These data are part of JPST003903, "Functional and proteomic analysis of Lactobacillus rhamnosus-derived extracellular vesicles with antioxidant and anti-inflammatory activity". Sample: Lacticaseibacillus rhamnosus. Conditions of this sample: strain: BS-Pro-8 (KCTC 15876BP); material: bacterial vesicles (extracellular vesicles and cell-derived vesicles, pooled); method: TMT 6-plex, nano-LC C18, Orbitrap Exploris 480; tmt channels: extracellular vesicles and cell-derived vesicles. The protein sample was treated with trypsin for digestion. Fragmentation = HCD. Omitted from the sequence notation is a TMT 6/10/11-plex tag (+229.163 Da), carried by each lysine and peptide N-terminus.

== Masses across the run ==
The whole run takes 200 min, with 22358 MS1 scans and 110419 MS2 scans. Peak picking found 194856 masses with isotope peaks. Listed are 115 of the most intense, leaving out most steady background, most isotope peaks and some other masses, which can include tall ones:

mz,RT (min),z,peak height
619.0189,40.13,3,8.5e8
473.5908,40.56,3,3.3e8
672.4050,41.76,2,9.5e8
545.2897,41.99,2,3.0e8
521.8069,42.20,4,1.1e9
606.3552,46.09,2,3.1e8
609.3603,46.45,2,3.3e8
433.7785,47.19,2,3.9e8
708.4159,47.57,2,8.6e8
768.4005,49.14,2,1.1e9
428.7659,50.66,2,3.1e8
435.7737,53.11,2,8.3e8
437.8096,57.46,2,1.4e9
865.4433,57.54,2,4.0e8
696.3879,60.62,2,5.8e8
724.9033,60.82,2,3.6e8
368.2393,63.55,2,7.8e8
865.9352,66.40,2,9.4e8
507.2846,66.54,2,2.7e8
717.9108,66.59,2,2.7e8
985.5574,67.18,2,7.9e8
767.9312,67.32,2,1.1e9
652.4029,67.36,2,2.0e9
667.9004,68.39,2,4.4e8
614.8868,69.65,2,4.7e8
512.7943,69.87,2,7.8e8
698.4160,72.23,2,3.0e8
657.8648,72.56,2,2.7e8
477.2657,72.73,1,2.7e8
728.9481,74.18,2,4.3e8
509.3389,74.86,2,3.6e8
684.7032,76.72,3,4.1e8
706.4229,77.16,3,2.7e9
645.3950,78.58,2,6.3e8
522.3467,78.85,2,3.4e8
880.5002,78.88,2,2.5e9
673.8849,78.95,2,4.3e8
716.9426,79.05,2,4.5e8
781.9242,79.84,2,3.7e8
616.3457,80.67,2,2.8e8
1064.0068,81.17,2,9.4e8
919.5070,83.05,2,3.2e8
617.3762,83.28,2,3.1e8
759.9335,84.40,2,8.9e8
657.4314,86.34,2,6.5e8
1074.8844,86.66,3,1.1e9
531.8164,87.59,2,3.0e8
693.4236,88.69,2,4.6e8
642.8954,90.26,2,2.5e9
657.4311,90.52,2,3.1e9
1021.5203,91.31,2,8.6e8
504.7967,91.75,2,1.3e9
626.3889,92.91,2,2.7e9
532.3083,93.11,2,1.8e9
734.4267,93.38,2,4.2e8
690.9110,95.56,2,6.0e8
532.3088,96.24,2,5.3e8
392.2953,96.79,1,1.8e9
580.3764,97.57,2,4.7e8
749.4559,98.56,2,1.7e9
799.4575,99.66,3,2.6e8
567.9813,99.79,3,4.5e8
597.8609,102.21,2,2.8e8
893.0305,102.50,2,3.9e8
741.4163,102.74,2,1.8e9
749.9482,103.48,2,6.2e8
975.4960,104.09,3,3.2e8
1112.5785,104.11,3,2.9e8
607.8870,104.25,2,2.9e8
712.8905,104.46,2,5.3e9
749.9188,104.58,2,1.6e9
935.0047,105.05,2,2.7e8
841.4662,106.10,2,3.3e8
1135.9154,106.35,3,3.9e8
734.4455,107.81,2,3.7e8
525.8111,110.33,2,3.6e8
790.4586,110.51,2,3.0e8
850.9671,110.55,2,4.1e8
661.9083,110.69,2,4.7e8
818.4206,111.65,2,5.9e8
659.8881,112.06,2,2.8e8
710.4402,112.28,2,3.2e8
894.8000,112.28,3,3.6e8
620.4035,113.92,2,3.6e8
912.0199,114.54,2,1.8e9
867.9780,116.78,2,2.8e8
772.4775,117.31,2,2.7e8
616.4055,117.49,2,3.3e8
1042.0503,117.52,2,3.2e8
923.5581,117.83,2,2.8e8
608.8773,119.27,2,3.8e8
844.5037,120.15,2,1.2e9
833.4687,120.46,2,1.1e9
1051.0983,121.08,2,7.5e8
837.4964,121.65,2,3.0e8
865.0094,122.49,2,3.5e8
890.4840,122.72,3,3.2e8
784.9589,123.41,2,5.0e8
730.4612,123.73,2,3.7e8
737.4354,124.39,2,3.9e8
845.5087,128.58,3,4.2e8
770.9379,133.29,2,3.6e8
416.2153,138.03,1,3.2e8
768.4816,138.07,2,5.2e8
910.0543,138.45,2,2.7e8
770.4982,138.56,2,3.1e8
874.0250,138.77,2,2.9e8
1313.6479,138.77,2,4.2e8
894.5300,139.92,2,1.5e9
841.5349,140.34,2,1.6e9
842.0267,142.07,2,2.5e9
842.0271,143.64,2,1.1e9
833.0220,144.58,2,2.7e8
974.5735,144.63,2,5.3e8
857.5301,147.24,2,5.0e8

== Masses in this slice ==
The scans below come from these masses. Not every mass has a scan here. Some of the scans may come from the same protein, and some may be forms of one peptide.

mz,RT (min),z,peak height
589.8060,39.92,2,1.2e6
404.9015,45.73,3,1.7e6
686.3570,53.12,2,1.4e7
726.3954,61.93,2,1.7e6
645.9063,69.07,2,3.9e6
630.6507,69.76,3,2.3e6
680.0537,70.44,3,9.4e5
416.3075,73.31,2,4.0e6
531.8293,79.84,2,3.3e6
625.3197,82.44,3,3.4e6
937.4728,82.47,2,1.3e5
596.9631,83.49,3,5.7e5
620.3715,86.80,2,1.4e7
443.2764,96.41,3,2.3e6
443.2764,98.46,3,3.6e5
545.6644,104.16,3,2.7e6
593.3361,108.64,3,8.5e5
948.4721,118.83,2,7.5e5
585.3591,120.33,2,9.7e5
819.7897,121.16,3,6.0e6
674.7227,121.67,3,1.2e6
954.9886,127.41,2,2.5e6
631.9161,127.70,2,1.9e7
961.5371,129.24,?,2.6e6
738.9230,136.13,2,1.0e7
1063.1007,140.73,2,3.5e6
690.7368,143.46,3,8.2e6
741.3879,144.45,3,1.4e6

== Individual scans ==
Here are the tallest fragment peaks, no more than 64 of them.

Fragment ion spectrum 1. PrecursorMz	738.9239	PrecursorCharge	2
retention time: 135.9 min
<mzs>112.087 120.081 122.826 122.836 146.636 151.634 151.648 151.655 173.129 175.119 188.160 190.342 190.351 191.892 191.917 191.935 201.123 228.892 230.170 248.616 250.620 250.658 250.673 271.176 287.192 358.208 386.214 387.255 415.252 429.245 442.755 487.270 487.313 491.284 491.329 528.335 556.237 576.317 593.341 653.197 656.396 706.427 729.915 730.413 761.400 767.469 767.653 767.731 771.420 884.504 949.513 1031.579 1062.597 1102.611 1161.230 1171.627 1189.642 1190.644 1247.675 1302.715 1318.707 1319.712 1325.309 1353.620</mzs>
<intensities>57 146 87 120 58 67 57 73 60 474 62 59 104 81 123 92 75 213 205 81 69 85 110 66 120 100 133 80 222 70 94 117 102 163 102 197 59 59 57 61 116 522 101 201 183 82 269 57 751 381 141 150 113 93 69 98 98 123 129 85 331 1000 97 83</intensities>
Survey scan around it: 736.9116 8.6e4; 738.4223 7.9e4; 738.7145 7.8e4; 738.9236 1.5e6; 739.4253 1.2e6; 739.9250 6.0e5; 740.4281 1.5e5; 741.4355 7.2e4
Proposed peptide: GQIQDIFASLR, confident, 99%
Protein: Alpha/beta hydrolase (BWR10_14190, A0A0E3CNF6)
Peak identities: 112.09: R-NH3 immonium, 120.08: F immonium, 173.13: internal SL-CO, 175.12: y1, 201.12: internal SL, 230.17: whole tag, 271.18: y2-NH3, 287.19: b1, 358.21: y3-NH3, 387.26: a2, 415.25: b2, 429.25: y4-NH3, 528.34: b3, 576.32: y5-NH3, 593.34: y5, 656.40: b4, 706.43: y6, 729.92: parent-H2O++, 730.41: parent-NH3++, 771.42: b5, 884.50: b6, 949.51: y8, 1031.58: b7, 1062.60: y9, 1102.61: b8, 1171.63: b9-H2O, 1189.64: b9, 1190.64: y10, 1302.72: b10

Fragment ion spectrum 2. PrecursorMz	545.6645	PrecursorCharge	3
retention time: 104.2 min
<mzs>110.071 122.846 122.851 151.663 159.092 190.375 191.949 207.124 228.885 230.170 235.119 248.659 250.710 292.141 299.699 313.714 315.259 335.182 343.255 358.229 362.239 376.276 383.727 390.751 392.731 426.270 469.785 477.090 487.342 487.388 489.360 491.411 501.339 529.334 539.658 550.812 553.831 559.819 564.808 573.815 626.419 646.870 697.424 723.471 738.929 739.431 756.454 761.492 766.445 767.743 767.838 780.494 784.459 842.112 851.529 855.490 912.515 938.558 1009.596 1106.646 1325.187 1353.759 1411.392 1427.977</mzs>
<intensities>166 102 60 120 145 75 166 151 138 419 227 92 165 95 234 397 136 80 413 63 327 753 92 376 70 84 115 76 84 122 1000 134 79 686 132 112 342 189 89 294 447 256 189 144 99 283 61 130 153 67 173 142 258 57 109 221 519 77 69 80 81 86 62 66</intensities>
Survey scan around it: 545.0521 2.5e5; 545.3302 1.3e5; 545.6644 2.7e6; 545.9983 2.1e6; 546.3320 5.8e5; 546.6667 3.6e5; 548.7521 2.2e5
Proposed peptide: LWPASAGPHLK, confident, 99%
Protein: Alpha/beta hydrolase (BWR10_14190, A0A0E3CNF6)
Peak identities: 110.07: H immonium, 159.09: W immonium, 207.12: internal PH-CO, 230.17: whole tag, 235.12: internal PH, 292.14: internal GPH, 313.71: y3++, 315.26: a1, 343.26: b1, 362.24: y4++, 376.28: y1, 390.75: y5++, 426.27: y6++, 469.79: y7++, 489.36: y2, 501.34: a2, 529.33: b2, 539.66: parent-H2O+++, 553.83: y9++, 564.81: b9-H2O++, 573.82: b9++, 626.42: y3, 646.87: y10++, 697.42: b4, 723.47: y4, 766.45: b5-H2O, 780.49: y5, 784.46: b5, 851.53: y6, 855.49: b6, 912.52: b7, 938.56: y7, 1009.60: y8, 1106.65: y9

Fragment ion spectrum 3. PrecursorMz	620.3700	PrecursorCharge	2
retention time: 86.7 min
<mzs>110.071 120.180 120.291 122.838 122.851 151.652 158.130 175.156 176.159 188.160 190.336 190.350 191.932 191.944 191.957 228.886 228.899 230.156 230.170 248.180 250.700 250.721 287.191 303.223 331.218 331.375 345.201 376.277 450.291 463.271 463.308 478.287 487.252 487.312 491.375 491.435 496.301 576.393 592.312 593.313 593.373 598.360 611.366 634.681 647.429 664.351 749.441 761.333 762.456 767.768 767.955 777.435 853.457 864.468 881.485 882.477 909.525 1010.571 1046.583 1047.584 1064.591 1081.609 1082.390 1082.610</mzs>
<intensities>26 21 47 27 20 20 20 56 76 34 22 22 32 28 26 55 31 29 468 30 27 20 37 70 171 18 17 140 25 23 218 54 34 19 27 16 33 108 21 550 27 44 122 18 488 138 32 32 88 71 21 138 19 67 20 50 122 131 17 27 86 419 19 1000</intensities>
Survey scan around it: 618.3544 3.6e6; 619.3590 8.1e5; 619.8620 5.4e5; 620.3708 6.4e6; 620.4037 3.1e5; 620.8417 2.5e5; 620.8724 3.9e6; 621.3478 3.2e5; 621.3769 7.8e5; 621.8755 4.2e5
Proposed peptide: TFDALSK, confident, 99%
Protein: Alpha/beta hydrolase (BWR10_14190, A0A0E3CNF6)
Peak identities: 230.17: whole tag, 303.22: a1, 331.22: b1, 376.28: y1, 450.29: a2, 463.31: y2, 478.29: b2, 576.39: y3, 593.31: b3, 611.37: parent-H2O++, 647.43: y4, 664.35: b4, 749.44: a5, 762.46: y5, 777.44: b5, 864.47: b6, 909.53: y6

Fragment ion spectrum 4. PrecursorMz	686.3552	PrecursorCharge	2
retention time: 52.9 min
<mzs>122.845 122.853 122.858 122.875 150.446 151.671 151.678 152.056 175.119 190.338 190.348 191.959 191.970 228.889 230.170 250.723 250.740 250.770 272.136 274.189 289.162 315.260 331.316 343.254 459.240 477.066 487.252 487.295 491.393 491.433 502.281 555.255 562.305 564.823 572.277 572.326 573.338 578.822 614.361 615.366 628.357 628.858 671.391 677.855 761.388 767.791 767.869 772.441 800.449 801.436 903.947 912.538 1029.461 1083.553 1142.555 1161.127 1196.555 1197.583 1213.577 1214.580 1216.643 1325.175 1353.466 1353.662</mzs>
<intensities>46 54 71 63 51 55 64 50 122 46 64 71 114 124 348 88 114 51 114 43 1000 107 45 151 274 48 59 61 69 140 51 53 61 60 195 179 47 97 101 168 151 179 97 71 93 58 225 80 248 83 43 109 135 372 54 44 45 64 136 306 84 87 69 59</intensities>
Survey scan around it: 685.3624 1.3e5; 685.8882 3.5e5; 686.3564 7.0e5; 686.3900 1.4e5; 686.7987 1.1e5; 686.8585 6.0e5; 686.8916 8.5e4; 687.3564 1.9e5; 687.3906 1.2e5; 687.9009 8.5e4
Proposed peptide: LGGDVEPADNR, confident, 99%
Protein: GMP synthase [glutamine-hydrolyzing] (guaA, O85192)
Peak identities: 175.12: y1, 230.17: whole tag, 272.14: y2-NH3, 289.16: y2, 315.26: a1, 343.25: b1, 555.26: y5-NH3, 572.28: y5, 572.33: b4, 671.39: b5, 1029.46: y10, 1083.55: b9, 1197.58: b10

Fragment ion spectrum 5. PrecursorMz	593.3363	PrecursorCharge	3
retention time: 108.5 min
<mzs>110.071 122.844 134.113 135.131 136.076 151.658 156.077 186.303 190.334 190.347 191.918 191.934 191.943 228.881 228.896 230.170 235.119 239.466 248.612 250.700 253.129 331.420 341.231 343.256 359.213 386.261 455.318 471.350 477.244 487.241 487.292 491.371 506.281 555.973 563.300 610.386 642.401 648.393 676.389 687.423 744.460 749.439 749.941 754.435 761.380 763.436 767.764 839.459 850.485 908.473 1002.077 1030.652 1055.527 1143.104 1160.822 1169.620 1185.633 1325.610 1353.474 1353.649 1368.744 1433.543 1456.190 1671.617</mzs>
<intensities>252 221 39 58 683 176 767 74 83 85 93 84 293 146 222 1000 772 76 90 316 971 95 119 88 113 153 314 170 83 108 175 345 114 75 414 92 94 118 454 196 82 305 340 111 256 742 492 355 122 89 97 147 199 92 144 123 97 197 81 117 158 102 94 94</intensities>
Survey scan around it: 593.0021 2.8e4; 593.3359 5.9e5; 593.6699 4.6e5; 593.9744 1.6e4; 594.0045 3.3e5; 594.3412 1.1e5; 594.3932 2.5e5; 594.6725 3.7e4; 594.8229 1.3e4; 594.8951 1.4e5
Proposed peptide: EFGIYSELKPH, confident, 99%
Protein: GMP synthase [glutamine-hydrolyzing] (guaA, O85192)
Peak identities: 110.07: H immonium, 136.08: Y immonium, 156.08: y1, 230.17: whole tag, 235.12: y2-H2O, 253.13: y2, 359.21: b1, 506.28: b2, 563.30: b3, 610.39: y3, 648.39: a4, 676.39: b4, 687.42: internal SELK, 754.44: b9-H2O++, 763.44: b9++, 908.47: b6-H2O, 1055.53: b7

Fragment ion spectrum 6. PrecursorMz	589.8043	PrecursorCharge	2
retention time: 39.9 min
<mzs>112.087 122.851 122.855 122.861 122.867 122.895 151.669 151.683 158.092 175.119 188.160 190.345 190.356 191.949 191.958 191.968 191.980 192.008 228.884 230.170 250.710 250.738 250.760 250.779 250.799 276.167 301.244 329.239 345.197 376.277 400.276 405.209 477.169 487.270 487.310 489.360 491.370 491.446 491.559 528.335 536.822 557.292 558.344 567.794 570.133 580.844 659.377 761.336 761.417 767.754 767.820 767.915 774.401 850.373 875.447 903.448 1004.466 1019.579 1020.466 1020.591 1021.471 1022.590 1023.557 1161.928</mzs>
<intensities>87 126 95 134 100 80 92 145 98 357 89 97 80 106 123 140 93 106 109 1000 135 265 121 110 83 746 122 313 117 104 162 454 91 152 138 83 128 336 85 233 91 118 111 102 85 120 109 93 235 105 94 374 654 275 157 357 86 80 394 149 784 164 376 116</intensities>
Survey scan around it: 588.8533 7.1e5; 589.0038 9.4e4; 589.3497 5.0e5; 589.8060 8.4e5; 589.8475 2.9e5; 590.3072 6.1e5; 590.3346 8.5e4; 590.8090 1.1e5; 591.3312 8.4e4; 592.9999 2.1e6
Proposed peptide: VAQMDETR, confident, 99%
Protein: DUF2969 domain-containing protein (BWR10_05550, A0A0D6U721)
Peak identities: 112.09: R-NH3 immonium, 158.09: y1-NH3, 175.12: y1, 230.17: whole tag, 276.17: y2, 301.24: a1, 329.24: b1, 400.28: b2, 405.21: y3, 477.17: internal MDET, 528.34: b3, 659.38: b4, 774.40: b5, 850.37: y7, 875.45: a6, 903.45: b6

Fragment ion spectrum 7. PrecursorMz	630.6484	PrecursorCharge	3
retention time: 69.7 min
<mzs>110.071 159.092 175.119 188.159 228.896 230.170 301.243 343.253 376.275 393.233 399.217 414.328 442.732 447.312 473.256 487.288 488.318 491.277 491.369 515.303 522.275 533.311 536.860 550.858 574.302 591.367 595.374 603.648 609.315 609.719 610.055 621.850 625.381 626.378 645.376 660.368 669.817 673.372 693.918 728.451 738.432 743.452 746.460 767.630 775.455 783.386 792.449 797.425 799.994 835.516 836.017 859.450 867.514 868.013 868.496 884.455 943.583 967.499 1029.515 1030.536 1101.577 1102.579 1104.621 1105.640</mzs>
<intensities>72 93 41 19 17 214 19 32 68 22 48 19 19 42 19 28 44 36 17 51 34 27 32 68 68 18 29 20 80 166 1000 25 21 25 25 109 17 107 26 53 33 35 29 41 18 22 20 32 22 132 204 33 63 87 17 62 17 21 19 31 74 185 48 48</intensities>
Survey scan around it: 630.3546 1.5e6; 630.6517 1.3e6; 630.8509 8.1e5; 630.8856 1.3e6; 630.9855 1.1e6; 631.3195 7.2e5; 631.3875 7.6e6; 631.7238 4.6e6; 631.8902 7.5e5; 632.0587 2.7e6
Proposed peptide: DQTVWM[Oxidation]SHGDLVTR, confident, 99%
Protein: GMP synthase [glutamine-hydrolyzing] (guaA, O85192)
Peak identities: 110.07: H immonium, 159.09: W immonium, 175.12: y1, 230.17: whole tag, 399.22: y7++, 442.73: y8++, 473.26: b2, 488.32: y4, 574.30: b3, 609.32: parent-CH4SO+++, 645.38: a4, 660.37: y6, 673.37: b4, 797.43: y7, 859.45: b5, 884.46: y8, 967.50: y9-CH4SO, 1029.52: b7-CH4SO

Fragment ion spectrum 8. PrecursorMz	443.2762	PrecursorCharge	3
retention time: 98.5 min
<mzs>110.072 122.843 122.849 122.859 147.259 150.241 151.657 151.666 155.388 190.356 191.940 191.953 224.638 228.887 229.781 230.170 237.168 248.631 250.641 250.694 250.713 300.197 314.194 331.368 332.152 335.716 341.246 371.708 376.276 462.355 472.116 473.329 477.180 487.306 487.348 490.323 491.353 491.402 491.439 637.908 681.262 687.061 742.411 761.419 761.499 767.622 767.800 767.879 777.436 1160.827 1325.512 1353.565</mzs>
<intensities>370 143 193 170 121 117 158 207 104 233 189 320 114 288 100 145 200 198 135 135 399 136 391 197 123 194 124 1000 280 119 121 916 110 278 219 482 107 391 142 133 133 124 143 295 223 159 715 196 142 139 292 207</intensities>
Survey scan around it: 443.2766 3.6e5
Proposed peptide: LFHDLPK, fairly confident, 90%
Protein: GMP synthase [glutamine-hydrolyzing] (guaA, O85192)
Peak identities: 110.07: H immonium, 230.17: whole tag, 237.17: y2++, 314.19: b3++, 371.71: b4++, 376.28: y1, 473.33: y2, 490.32: b2, 742.41: b4

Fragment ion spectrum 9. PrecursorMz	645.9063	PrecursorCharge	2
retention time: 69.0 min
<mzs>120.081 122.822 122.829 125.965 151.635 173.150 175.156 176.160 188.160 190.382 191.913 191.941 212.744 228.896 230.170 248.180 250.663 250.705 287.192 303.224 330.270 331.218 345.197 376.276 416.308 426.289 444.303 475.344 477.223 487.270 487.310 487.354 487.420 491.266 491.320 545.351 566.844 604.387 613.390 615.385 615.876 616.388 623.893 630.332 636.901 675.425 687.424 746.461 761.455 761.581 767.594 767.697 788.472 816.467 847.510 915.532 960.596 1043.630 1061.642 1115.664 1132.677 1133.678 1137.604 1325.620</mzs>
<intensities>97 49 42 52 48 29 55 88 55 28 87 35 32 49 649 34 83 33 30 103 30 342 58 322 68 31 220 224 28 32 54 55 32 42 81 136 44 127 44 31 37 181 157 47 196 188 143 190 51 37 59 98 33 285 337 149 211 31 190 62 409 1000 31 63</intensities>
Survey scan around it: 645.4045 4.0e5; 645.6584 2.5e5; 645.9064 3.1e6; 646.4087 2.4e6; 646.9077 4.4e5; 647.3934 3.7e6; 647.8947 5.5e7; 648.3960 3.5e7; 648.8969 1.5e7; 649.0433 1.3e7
Proposed peptide: TITAAEVK, confident, 99%
Protein: GMP synthase [glutamine-hydrolyzing] (guaA, O85192)
Peak identities: 230.17: whole tag, 303.22: a1, 331.22: b1, 376.28: y1, 416.31: a2, 426.29: b2-H2O, 444.30: b2, 475.34: y2, 545.35: b3, 604.39: y3, 616.39: b4, 636.90: parent-H2O++, 675.43: y4, 687.42: b5, 746.46: y5, 788.47: a6, 816.47: b6, 847.51: y6, 915.53: b7, 960.60: y7

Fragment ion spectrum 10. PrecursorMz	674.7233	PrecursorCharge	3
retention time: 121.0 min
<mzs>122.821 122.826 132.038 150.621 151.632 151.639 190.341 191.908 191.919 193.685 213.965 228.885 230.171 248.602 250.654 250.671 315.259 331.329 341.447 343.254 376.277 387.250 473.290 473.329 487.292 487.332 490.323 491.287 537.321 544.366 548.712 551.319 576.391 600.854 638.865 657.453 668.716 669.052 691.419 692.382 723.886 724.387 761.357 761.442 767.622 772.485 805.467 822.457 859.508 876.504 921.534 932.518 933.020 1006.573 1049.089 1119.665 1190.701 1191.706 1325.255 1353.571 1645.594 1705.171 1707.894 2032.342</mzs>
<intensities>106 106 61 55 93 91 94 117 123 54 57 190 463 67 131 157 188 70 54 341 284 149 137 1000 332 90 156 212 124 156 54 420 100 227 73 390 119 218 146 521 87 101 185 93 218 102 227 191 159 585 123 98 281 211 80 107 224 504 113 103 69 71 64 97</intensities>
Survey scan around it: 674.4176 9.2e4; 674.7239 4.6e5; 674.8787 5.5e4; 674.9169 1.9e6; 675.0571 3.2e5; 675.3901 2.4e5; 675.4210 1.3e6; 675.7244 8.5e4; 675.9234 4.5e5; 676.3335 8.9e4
Proposed peptide: KGEAEQVMDSLK, confident, 99%
Protein: GMP synthase [glutamine-hydrolyzing] (guaA, O85192)
Peak identities: 230.17: whole tag, 376.28: y1, 387.25: b3++, 487.29: b5++, 551.32: b6++, 576.39: y3, 600.85: b7++, 668.72: parent-H2O+++, 669.05: parent-NH3+++, 691.42: y4, 723.89: b9++, 724.39: b9++ isotope, 822.46: y5, 921.53: y6
Apparently also in the isolation window: LFSDLAPK (2+), giving 473.33: y2, 490.32: b2, 544.37: y3, 657.45: y4, 692.38: b4, 805.47: b5, 859.51: y6, 876.50: b6, 1006.57: y7

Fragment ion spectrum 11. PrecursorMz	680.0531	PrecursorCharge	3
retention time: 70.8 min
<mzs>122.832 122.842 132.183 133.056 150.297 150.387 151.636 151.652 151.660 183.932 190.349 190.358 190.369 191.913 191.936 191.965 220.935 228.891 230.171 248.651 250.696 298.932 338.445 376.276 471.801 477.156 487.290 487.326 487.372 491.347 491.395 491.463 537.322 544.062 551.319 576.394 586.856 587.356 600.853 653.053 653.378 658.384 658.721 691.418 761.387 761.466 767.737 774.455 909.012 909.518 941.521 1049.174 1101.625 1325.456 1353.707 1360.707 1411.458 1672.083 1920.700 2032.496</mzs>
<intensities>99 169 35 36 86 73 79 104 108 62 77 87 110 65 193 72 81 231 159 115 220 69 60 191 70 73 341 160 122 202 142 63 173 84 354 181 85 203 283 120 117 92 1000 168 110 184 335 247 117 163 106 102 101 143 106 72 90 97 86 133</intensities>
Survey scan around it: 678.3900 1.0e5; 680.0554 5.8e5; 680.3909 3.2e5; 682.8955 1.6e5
Against scan 10, this peptide measures about 15.99 Da heavier. Recurring here: that scan's b5++, b6++, b7++, y1, y3 and y4.
Proposed peptide: KGEAEQVM[Oxidation]DSLK, confident, 99%
Protein: GMP synthase [glutamine-hydrolyzing] (guaA, O85192)
Peak identities: 230.17: whole tag, 376.28: y1, 487.29: b5++, 551.32: b6++, 576.39: y3, 600.85: b7++, 658.72: parent-CH4SO+++, 691.42: y4, 774.46: y5-CH4SO, 1101.63: b6

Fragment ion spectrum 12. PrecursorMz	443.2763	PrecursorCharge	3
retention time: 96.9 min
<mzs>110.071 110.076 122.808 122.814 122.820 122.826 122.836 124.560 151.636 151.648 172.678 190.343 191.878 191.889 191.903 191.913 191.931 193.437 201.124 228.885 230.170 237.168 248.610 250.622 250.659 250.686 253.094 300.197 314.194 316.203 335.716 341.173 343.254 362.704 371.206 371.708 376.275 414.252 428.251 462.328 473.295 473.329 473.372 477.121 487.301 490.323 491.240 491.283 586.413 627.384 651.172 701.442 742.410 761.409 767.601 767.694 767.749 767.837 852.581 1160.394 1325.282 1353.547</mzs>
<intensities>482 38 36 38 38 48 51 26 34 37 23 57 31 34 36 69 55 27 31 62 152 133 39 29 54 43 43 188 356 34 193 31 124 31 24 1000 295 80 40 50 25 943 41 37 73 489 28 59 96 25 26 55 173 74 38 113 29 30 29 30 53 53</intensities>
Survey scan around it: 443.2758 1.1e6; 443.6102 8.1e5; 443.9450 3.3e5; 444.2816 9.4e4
The same precursor as scan 8, but 2 min earlier. The peaks in common include that scan's b2, b3++, b4, b4++, y1, y2 and y2++.
Proposed peptide: LFHDLPK, confident, 99%
Protein: GMP synthase [glutamine-hydrolyzing] (guaA, O85192)
Peak identities: 110.07: H immonium, 230.17: whole tag, 237.17: y2++, 253.09: internal HD, 314.19: b3++, 343.25: b1, 362.70: b4-H2O++, 371.71: b4++, 376.28: y1, 428.25: b5++, 462.33: a2, 473.33: y2, 490.32: b2, 586.41: y3, 627.38: b3, 701.44: y4, 742.41: b4

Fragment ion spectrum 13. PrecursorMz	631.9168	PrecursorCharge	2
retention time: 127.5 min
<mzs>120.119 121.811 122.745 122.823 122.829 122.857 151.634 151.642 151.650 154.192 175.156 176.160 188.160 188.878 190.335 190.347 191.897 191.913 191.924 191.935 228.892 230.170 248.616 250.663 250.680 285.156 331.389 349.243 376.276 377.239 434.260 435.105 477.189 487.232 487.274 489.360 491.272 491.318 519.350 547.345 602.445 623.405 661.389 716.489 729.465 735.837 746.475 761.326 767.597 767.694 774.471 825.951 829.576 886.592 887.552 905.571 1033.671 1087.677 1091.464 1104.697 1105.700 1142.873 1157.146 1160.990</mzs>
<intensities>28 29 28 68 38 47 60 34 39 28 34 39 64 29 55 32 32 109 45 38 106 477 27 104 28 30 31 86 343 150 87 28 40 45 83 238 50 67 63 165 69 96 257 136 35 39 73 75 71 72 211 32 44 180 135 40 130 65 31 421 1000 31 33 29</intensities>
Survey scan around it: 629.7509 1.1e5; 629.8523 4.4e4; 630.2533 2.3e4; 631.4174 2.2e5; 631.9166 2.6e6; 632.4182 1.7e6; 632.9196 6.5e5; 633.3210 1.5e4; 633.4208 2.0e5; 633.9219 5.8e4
Proposed peptide: FGLNIIK, confident, 99%
Protein: GMP synthase [glutamine-hydrolyzing] (guaA, O85192)
Peak identities: 230.17: whole tag, 285.16: internal GLN, 349.24: a1, 376.28: y1, 377.24: b1, 434.26: b2, 489.36: y2, 519.35: a3, 547.35: b3, 602.45: y3, 623.41: parent-NH3++, 661.39: b4, 716.49: y4, 746.48: a5, 774.47: b5, 829.58: y5, 886.59: y6, 887.55: b6

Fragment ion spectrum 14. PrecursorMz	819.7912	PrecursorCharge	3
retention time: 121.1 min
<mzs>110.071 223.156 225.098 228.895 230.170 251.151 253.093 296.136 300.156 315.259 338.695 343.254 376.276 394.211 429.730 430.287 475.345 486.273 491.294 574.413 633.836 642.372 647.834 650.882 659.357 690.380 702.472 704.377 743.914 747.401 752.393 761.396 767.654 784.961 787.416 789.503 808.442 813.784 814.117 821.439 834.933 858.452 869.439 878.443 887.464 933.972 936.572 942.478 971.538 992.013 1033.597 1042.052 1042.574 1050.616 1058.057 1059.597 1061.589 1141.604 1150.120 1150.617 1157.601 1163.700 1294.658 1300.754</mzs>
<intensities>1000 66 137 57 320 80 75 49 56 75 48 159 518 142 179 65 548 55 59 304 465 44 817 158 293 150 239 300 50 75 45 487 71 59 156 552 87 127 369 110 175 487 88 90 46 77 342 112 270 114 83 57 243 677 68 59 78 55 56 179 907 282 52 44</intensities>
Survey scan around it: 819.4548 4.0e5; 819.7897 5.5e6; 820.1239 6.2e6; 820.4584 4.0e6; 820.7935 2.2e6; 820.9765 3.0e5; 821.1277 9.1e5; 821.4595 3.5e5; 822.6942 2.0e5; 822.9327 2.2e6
Proposed peptide: LSGGDQALADHLNFSQVVK, confident, 99%
Protein: Alpha/beta hydrolase (BWR10_14190, A0A0E3CNF6)
Peak identities: 110.07: H immonium, 223.16: internal HL-CO, 225.10: internal DH-CO, 230.17: whole tag, 251.15: internal HL, 253.09: internal DH, 300.16: internal LAD, 315.26: a1, 343.25: b1, 376.28: y1, 430.29: b2, 475.35: y2, 574.41: y3, 642.37: y9-NH3++, 647.83: b11++, 650.88: y9++, 659.36: b5, 702.47: y4, 704.38: b12++, 743.91: y11++, 752.39: b13-H2O++, 761.40: b13++, 787.42: b6, 789.50: y5, 813.78: parent-H2O+++, 814.12: parent-NH3+++, 834.93: b14++, 858.45: b7, 869.44: b15-H2O++, 878.44: b15++, 933.97: b16-NH3++, 936.57: y6, 942.48: b16++, 971.54: b8, 992.01: b17++, 1033.60: y7-NH3, 1042.57: b9, 1050.62: y7, 1058.06: y18++, 1157.60: b10, 1163.70: y8, 1294.66: b11, 1300.75: y9

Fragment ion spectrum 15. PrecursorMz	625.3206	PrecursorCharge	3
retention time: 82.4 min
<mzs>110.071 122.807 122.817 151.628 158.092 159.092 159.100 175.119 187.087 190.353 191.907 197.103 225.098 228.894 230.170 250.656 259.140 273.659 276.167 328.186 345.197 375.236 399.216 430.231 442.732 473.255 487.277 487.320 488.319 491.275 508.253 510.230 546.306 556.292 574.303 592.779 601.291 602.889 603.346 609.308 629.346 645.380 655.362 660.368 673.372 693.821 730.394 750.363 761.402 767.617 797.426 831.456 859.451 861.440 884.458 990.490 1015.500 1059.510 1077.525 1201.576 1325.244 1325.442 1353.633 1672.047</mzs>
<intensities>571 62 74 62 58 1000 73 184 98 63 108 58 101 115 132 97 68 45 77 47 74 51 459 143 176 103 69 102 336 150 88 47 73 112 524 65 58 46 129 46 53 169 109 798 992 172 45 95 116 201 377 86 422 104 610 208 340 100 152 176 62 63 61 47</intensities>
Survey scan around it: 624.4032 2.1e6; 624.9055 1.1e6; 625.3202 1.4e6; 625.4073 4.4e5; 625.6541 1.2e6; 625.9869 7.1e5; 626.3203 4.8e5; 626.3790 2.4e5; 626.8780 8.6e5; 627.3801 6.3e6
Against scan 7, this peptide measures about 15.98 Da lighter. Shared peaks include that scan's b5, y1, y4, y6, y7, y7++, y8 and y8++.
Proposed peptide: DQTVWMSHGDLVTR, confident, 99%
Protein: GMP synthase [glutamine-hydrolyzing] (guaA, O85192)
Peak identities: 110.07: H immonium, 158.09: y1-NH3, 159.09: W immonium, 175.12: y1, 197.10: internal SH-CO, 225.10: internal SH, 230.17: whole tag, 259.14: y2-NH3, 276.17: y2, 328.19: internal DLV, 345.20: b1, 375.24: y3, 399.22: y7++, 442.73: y8++, 473.26: b2, 488.32: y4, 508.25: y9++, 546.31: a3, 556.29: b3-H2O, 574.30: b3, 592.78: y10-NH3++, 601.29: y10++, 603.35: y5, 645.38: a4, 655.36: b4-H2O, 660.37: y6, 673.37: b4, 693.82: b10++, 750.36: b11++, 797.43: y7, 831.46: a5, 859.45: b5, 884.46: y8, 990.49: b6, 1015.50: y9, 1059.51: b7-H2O, 1077.53: b7, 1201.58: y10

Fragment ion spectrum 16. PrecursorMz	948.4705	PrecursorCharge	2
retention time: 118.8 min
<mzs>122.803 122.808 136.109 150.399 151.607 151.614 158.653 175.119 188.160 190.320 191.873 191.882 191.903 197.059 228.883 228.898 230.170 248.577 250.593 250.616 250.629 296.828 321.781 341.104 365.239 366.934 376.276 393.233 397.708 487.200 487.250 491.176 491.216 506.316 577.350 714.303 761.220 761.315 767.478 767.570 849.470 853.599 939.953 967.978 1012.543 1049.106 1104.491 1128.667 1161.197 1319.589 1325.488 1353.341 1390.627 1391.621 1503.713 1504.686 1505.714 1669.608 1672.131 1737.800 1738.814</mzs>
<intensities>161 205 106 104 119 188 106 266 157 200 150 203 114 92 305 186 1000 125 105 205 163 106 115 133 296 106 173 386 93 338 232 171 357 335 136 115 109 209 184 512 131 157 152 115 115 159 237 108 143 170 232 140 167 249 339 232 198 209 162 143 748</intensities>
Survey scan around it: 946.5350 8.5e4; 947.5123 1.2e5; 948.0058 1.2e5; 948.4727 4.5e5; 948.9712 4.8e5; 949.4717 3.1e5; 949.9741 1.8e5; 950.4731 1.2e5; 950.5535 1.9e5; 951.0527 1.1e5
Proposed peptide: YLASQGYAVMGMGYR, confident, 99%
Protein: Alpha/beta hydrolase (BWR10_14190, A0A0E3CNF6)
Peak identities: 175.12: y1, 230.17: whole tag, 365.24: a1, 393.23: b1, 506.32: b2, 577.35: b3, 714.30: y6, 849.47: b6, 939.95: parent-NH3++, 1012.54: b7, 1104.49: y10, 1319.59: y12, 1390.63: y13, 1391.62: y13 isotope, 1503.71: y14

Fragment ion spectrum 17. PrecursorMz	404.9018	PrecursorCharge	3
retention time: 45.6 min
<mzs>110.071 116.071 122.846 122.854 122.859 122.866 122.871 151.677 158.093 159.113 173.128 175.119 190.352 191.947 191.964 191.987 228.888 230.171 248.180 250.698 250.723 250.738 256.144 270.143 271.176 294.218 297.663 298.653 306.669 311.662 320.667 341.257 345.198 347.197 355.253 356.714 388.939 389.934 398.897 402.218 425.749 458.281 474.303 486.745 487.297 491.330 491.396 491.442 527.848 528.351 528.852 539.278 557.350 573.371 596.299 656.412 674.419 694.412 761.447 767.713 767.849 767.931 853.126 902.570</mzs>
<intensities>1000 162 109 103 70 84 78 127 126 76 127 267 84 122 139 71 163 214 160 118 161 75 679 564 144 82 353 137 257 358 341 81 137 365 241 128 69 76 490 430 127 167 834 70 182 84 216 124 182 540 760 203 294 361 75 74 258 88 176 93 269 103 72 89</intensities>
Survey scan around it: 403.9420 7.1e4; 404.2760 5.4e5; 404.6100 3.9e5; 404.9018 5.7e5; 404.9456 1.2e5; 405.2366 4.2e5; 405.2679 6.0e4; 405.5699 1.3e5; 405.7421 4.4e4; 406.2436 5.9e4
Proposed peptide: N[Deamidated]GHTVSVLR, confident, 99%
Protein: DUF2969 domain-containing protein (BWR10_05550, A0A0D6U721)
Peak identities: 110.07: H immonium, 158.09: y1-NH3, 175.12: y1, 230.17: whole tag, 270.14: b3++, 271.18: y2-NH3, 311.66: b4-H2O++, 320.67: b4++, 345.20: b1, 398.90: parent-H2O+++, 402.22: b2, 425.75: y8-H2O++, 474.30: y4, 539.28: b3, 573.37: y5, 656.41: y6-H2O, 674.42: y6

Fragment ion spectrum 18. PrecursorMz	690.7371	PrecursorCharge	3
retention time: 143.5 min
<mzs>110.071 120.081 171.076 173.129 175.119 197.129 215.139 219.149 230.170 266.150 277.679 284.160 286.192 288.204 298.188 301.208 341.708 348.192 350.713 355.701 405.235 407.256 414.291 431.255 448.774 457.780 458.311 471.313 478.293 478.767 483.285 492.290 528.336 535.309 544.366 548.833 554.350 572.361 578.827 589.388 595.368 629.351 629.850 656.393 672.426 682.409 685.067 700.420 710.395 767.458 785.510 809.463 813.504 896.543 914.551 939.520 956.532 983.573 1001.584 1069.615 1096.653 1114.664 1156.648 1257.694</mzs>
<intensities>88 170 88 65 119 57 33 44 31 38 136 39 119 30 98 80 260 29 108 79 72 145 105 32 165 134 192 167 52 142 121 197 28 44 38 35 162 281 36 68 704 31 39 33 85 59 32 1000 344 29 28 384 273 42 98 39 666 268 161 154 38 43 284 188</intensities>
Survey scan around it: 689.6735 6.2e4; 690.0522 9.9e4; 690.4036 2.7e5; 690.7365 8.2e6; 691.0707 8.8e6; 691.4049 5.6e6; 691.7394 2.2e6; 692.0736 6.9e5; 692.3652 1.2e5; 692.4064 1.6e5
Proposed peptide: AIGTQLTSIFVDHGLLR, confident, 99%
Protein: GMP synthase [glutamine-hydrolyzing] (guaA, O85192)
Peak identities: 110.07: H immonium, 120.08: F immonium, 175.12: y1, 197.13: internal LT-H2O, 215.14: internal LT, 230.17: whole tag, 288.20: y2, 298.19: y5++, 301.21: b1, 348.19: internal SIF, 355.70: y6++, 405.24: y7++, 414.29: b2, 458.31: y4, 471.31: b3, 478.77: y8++, 535.31: y9++, 544.37: a4, 554.35: b4-H2O, 572.36: b4, 578.83: y10++, 595.37: y5, 629.35: y11++, 629.85: y11++ isotope, 672.43: a5, 682.41: b5-H2O, 685.07: parent-NH3+++, 700.42: b5, 710.40: y6, 785.51: a6, 809.46: y7, 813.50: b6, 896.54: b7-H2O, 914.55: b7, 956.53: y8, 983.57: b8-H2O, 1001.58: b8, 1069.62: y9, 1096.65: b9-H2O, 1114.66: b9, 1156.65: y10, 1257.69: y11

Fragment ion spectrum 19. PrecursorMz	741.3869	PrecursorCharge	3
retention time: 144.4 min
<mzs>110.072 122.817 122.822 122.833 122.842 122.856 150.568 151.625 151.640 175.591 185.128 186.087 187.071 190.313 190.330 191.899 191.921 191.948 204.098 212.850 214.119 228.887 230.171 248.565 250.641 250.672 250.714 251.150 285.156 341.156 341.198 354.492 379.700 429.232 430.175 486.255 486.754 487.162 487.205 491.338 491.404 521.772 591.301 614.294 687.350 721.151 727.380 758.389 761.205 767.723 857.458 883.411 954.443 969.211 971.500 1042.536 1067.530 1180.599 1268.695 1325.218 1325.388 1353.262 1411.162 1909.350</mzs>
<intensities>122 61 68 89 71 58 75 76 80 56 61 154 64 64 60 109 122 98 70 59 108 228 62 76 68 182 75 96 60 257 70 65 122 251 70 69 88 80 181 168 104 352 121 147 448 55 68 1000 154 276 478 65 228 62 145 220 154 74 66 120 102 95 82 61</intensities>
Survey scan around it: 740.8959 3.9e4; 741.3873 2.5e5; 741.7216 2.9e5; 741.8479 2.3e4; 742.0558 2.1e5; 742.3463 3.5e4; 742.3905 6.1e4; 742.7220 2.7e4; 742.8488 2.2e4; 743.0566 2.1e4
Proposed peptide: NIDDAVNALIAEYHLHQG, confident, 99%
Protein: DUF2969 domain-containing protein (BWR10_05550, A0A0D6U721)
Peak identities: 110.07: H immonium, 185.13: internal AL, 186.09: y2-H2O, 187.07: y2-NH3, 204.10: y2, 214.12: internal VN, 230.17: whole tag, 251.15: internal HL, 285.16: internal AVN, 341.16: y3, 430.18: internal EYH, 591.30: y5, 687.35: b4, 758.39: b5, 857.46: b6, 883.41: y7, 954.44: y8, 971.50: b7, 1042.54: b8, 1067.53: y9, 1268.70: b10

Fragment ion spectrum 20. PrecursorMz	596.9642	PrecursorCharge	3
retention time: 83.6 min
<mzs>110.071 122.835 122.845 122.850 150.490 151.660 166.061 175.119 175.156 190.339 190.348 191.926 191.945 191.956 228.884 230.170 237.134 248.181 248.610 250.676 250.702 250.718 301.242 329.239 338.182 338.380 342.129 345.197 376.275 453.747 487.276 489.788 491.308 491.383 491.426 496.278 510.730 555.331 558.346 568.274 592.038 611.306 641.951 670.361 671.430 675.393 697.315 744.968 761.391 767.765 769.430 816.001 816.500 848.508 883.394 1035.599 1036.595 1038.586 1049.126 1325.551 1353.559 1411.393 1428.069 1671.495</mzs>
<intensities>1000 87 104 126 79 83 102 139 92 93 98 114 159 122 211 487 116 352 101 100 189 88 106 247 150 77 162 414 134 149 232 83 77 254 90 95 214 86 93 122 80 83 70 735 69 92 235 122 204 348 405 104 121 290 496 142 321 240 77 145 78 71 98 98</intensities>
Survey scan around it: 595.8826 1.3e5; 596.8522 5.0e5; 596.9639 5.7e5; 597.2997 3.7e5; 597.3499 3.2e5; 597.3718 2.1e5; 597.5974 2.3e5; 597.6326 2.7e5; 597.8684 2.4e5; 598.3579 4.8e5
Proposed peptide: VPEDVHWETEYR, confident, 99%
Protein: Alpha/beta hydrolase (BWR10_14190, A0A0E3CNF6)
Peak identities: 110.07: H immonium, 175.12: y1, 230.17: whole tag, 301.24: a1, 329.24: b1, 338.18: y2, 342.13: internal PED, 453.75: b6++, 510.73: y7++, 555.33: b3, 568.27: y4, 611.31: b8++, 670.36: b4, 697.32: y5, 769.43: b5, 883.39: y6

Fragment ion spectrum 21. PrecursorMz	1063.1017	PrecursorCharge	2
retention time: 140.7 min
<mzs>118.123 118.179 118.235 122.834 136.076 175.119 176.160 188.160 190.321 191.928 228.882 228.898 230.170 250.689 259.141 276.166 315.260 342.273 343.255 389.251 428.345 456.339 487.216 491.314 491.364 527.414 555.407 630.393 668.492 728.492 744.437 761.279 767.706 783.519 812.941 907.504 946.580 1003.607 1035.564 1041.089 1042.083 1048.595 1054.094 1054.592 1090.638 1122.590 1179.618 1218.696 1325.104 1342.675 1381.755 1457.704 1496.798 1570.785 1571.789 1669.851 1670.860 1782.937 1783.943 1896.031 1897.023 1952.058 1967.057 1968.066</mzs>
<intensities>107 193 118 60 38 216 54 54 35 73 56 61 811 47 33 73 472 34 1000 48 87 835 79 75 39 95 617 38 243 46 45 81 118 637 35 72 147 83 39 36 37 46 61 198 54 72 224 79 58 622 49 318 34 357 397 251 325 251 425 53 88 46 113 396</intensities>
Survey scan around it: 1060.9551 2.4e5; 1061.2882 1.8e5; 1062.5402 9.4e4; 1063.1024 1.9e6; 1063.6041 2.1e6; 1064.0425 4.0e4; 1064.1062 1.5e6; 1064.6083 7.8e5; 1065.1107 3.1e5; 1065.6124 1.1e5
Proposed peptide: IIVLDYGSQYNQLITR, confident, 99%
Protein: GMP synthase [glutamine-hydrolyzing] (guaA, O85192)
Peak identities: 136.08: Y immonium, 175.12: y1, 230.17: whole tag, 259.14: y2-NH3, 276.17: y2, 315.26: a1, 343.26: b1, 389.25: y3, 428.35: a2, 456.34: b2, 527.41: a3, 555.41: b3, 630.39: y5, 668.49: b4, 744.44: y6, 783.52: b5, 907.50: y7, 946.58: b6, 1003.61: b7, 1035.56: y8, 1054.09: parent-H2O++, 1054.59: parent-NH3++, 1090.64: b8, 1122.59: y9, 1179.62: y10, 1218.70: b9, 1342.68: y11, 1381.76: b10, 1457.70: y12, 1570.79: y13, 1571.79: y13 isotope, 1669.85: y14, 1670.86: y14 isotope, 1782.94: y15, 1783.94: y15 isotope

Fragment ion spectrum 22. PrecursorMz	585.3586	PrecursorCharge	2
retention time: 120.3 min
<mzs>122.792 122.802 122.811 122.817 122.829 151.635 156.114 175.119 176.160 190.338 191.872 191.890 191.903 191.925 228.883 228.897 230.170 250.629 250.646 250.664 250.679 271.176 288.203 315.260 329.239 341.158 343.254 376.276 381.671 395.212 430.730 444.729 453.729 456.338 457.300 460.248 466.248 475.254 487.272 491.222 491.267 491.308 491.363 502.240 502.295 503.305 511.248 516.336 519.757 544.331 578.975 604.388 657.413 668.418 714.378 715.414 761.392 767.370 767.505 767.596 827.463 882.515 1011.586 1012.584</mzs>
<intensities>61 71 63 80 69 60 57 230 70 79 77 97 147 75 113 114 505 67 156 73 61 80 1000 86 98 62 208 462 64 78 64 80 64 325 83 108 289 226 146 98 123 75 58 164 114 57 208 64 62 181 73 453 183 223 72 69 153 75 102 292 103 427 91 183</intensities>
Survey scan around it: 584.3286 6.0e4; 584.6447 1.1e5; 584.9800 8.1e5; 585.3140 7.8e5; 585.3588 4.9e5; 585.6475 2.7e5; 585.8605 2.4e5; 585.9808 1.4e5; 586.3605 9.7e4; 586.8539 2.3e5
Proposed peptide: LLPDVDLR, tentative, 60%
Protein: Alpha/beta hydrolase (BWR10_14190, A0A0E3CNF6), if the peptide is right
Peak identities: 175.12: y1, 230.17: whole tag, 271.18: y2-NH3, 288.20: y2, 315.26: a1, 343.25: b1, 456.34: b2, 502.30: y4, 668.42: b4, 714.38: y6, 827.46: y7, 882.52: b6

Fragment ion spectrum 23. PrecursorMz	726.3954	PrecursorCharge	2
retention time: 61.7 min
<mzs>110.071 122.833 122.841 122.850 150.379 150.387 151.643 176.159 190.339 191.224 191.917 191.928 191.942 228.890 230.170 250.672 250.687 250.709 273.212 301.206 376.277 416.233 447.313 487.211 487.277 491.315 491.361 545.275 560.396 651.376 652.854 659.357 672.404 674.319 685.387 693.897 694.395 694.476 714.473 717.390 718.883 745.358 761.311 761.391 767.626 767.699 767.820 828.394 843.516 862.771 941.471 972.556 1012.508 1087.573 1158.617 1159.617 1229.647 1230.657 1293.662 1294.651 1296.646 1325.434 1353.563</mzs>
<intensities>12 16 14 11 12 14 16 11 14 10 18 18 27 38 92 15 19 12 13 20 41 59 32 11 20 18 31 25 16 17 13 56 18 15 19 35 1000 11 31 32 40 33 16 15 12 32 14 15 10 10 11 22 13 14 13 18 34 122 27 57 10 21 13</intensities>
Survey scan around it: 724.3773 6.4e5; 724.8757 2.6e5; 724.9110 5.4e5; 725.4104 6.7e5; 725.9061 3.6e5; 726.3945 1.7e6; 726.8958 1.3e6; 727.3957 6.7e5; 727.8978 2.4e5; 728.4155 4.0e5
Proposed peptide: ADEEAM[Oxidation]LAK, fairly confident, 90%
Protein: Alpha/beta hydrolase (BWR10_14190, A0A0E3CNF6)
Peak identities: 230.17: whole tag, 273.21: a1, 301.21: b1, 376.28: y1, 416.23: b2, 447.31: y2, 545.28: b3, 560.40: y3, 674.32: b4, 694.40: parent-CH4SO++, 714.47: y5-CH4SO, 717.39: parent-H2O++, 745.36: b5, 828.39: b6-CH4SO, 843.52: y6-CH4SO, 941.47: b7-CH4SO, 972.56: y7-CH4SO, 1012.51: b8-CH4SO

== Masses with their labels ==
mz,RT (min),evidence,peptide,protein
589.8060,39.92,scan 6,VAQMDETR,DUF2969 domain-containing protein (A0A0D6U721)
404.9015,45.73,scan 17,N[Deamidated]GHTVSVLR,DUF2969 domain-containing protein (A0A0D6U721)
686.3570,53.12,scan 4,LGGDVEPADNR,guaA
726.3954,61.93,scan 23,ADEEAM[Oxidation]LAK,Alpha/beta hydrolase (A0A0E3CNF6)
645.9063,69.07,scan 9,TITAAEVK,guaA
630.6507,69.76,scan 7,DQTVWM[Oxidation]SHGDLVTR,guaA
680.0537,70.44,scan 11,KGEAEQVM[Oxidation]DSLK,guaA
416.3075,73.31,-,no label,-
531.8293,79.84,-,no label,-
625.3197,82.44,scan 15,DQTVWMSHGDLVTR,guaA
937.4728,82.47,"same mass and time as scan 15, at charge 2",DQTVWMSHGDLVTR,guaA
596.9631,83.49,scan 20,VPEDVHWETEYR,Alpha/beta hydrolase (A0A0E3CNF6)
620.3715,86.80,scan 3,TFDALSK,Alpha/beta hydrolase (A0A0E3CNF6)
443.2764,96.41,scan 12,LFHDLPK,guaA
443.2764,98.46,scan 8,LFHDLPK,guaA
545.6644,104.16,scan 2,LWPASAGPHLK,Alpha/beta hydrolase (A0A0E3CNF6)
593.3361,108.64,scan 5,EFGIYSELKPH,guaA
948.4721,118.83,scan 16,YLASQGYAVMGMGYR,Alpha/beta hydrolase (A0A0E3CNF6)
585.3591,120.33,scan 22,LLPDVDLR (uncertain),"Alpha/beta hydrolase (A0A0E3CNF6), if the peptide is right"
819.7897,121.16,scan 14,LSGGDQALADHLNFSQVVK,Alpha/beta hydrolase (A0A0E3CNF6)
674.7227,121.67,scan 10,KGEAEQVMDSLK,guaA
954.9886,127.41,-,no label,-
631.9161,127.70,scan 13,FGLNIIK,guaA
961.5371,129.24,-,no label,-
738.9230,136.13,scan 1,GQIQDIFASLR,Alpha/beta hydrolase (A0A0E3CNF6)
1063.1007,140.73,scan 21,IIVLDYGSQYNQLITR,guaA
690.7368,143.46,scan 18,AIGTQLTSIFVDHGLLR,guaA
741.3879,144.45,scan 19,NIDDAVNALIAEYHLHQG,DUF2969 domain-containing protein (A0A0D6U721)

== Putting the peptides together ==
- Scans 1, 2, 3, 14, 16, 20 and 23: 7 peptides of Alpha/beta hydrolase (BWR10_14190, A0A0E3CNF6). These scans cover residues 2-10, 31-42, 91-105, 114-124, 210-228, 267-277 and 300-306 of its 317 residues. Scan 22 may belong here too.
- Scans 4, 5, 7, 8, 9, 10, 11, 12, 13, 15, 18 and 21: 9 peptides of GMP synthase [glutamine-hydrolyzing] (guaA, O85192). These scans cover residues 12-27, 31-49, 98-108, 124-144, 245-273 and 276-282 of its 517 residues.
- Scans 6, 17 and 19: 3 peptides of DUF2969 domain-containing protein (BWR10_05550, A0A0D6U721). These scans cover residues 9-25 and 56-73 of its 73 residues.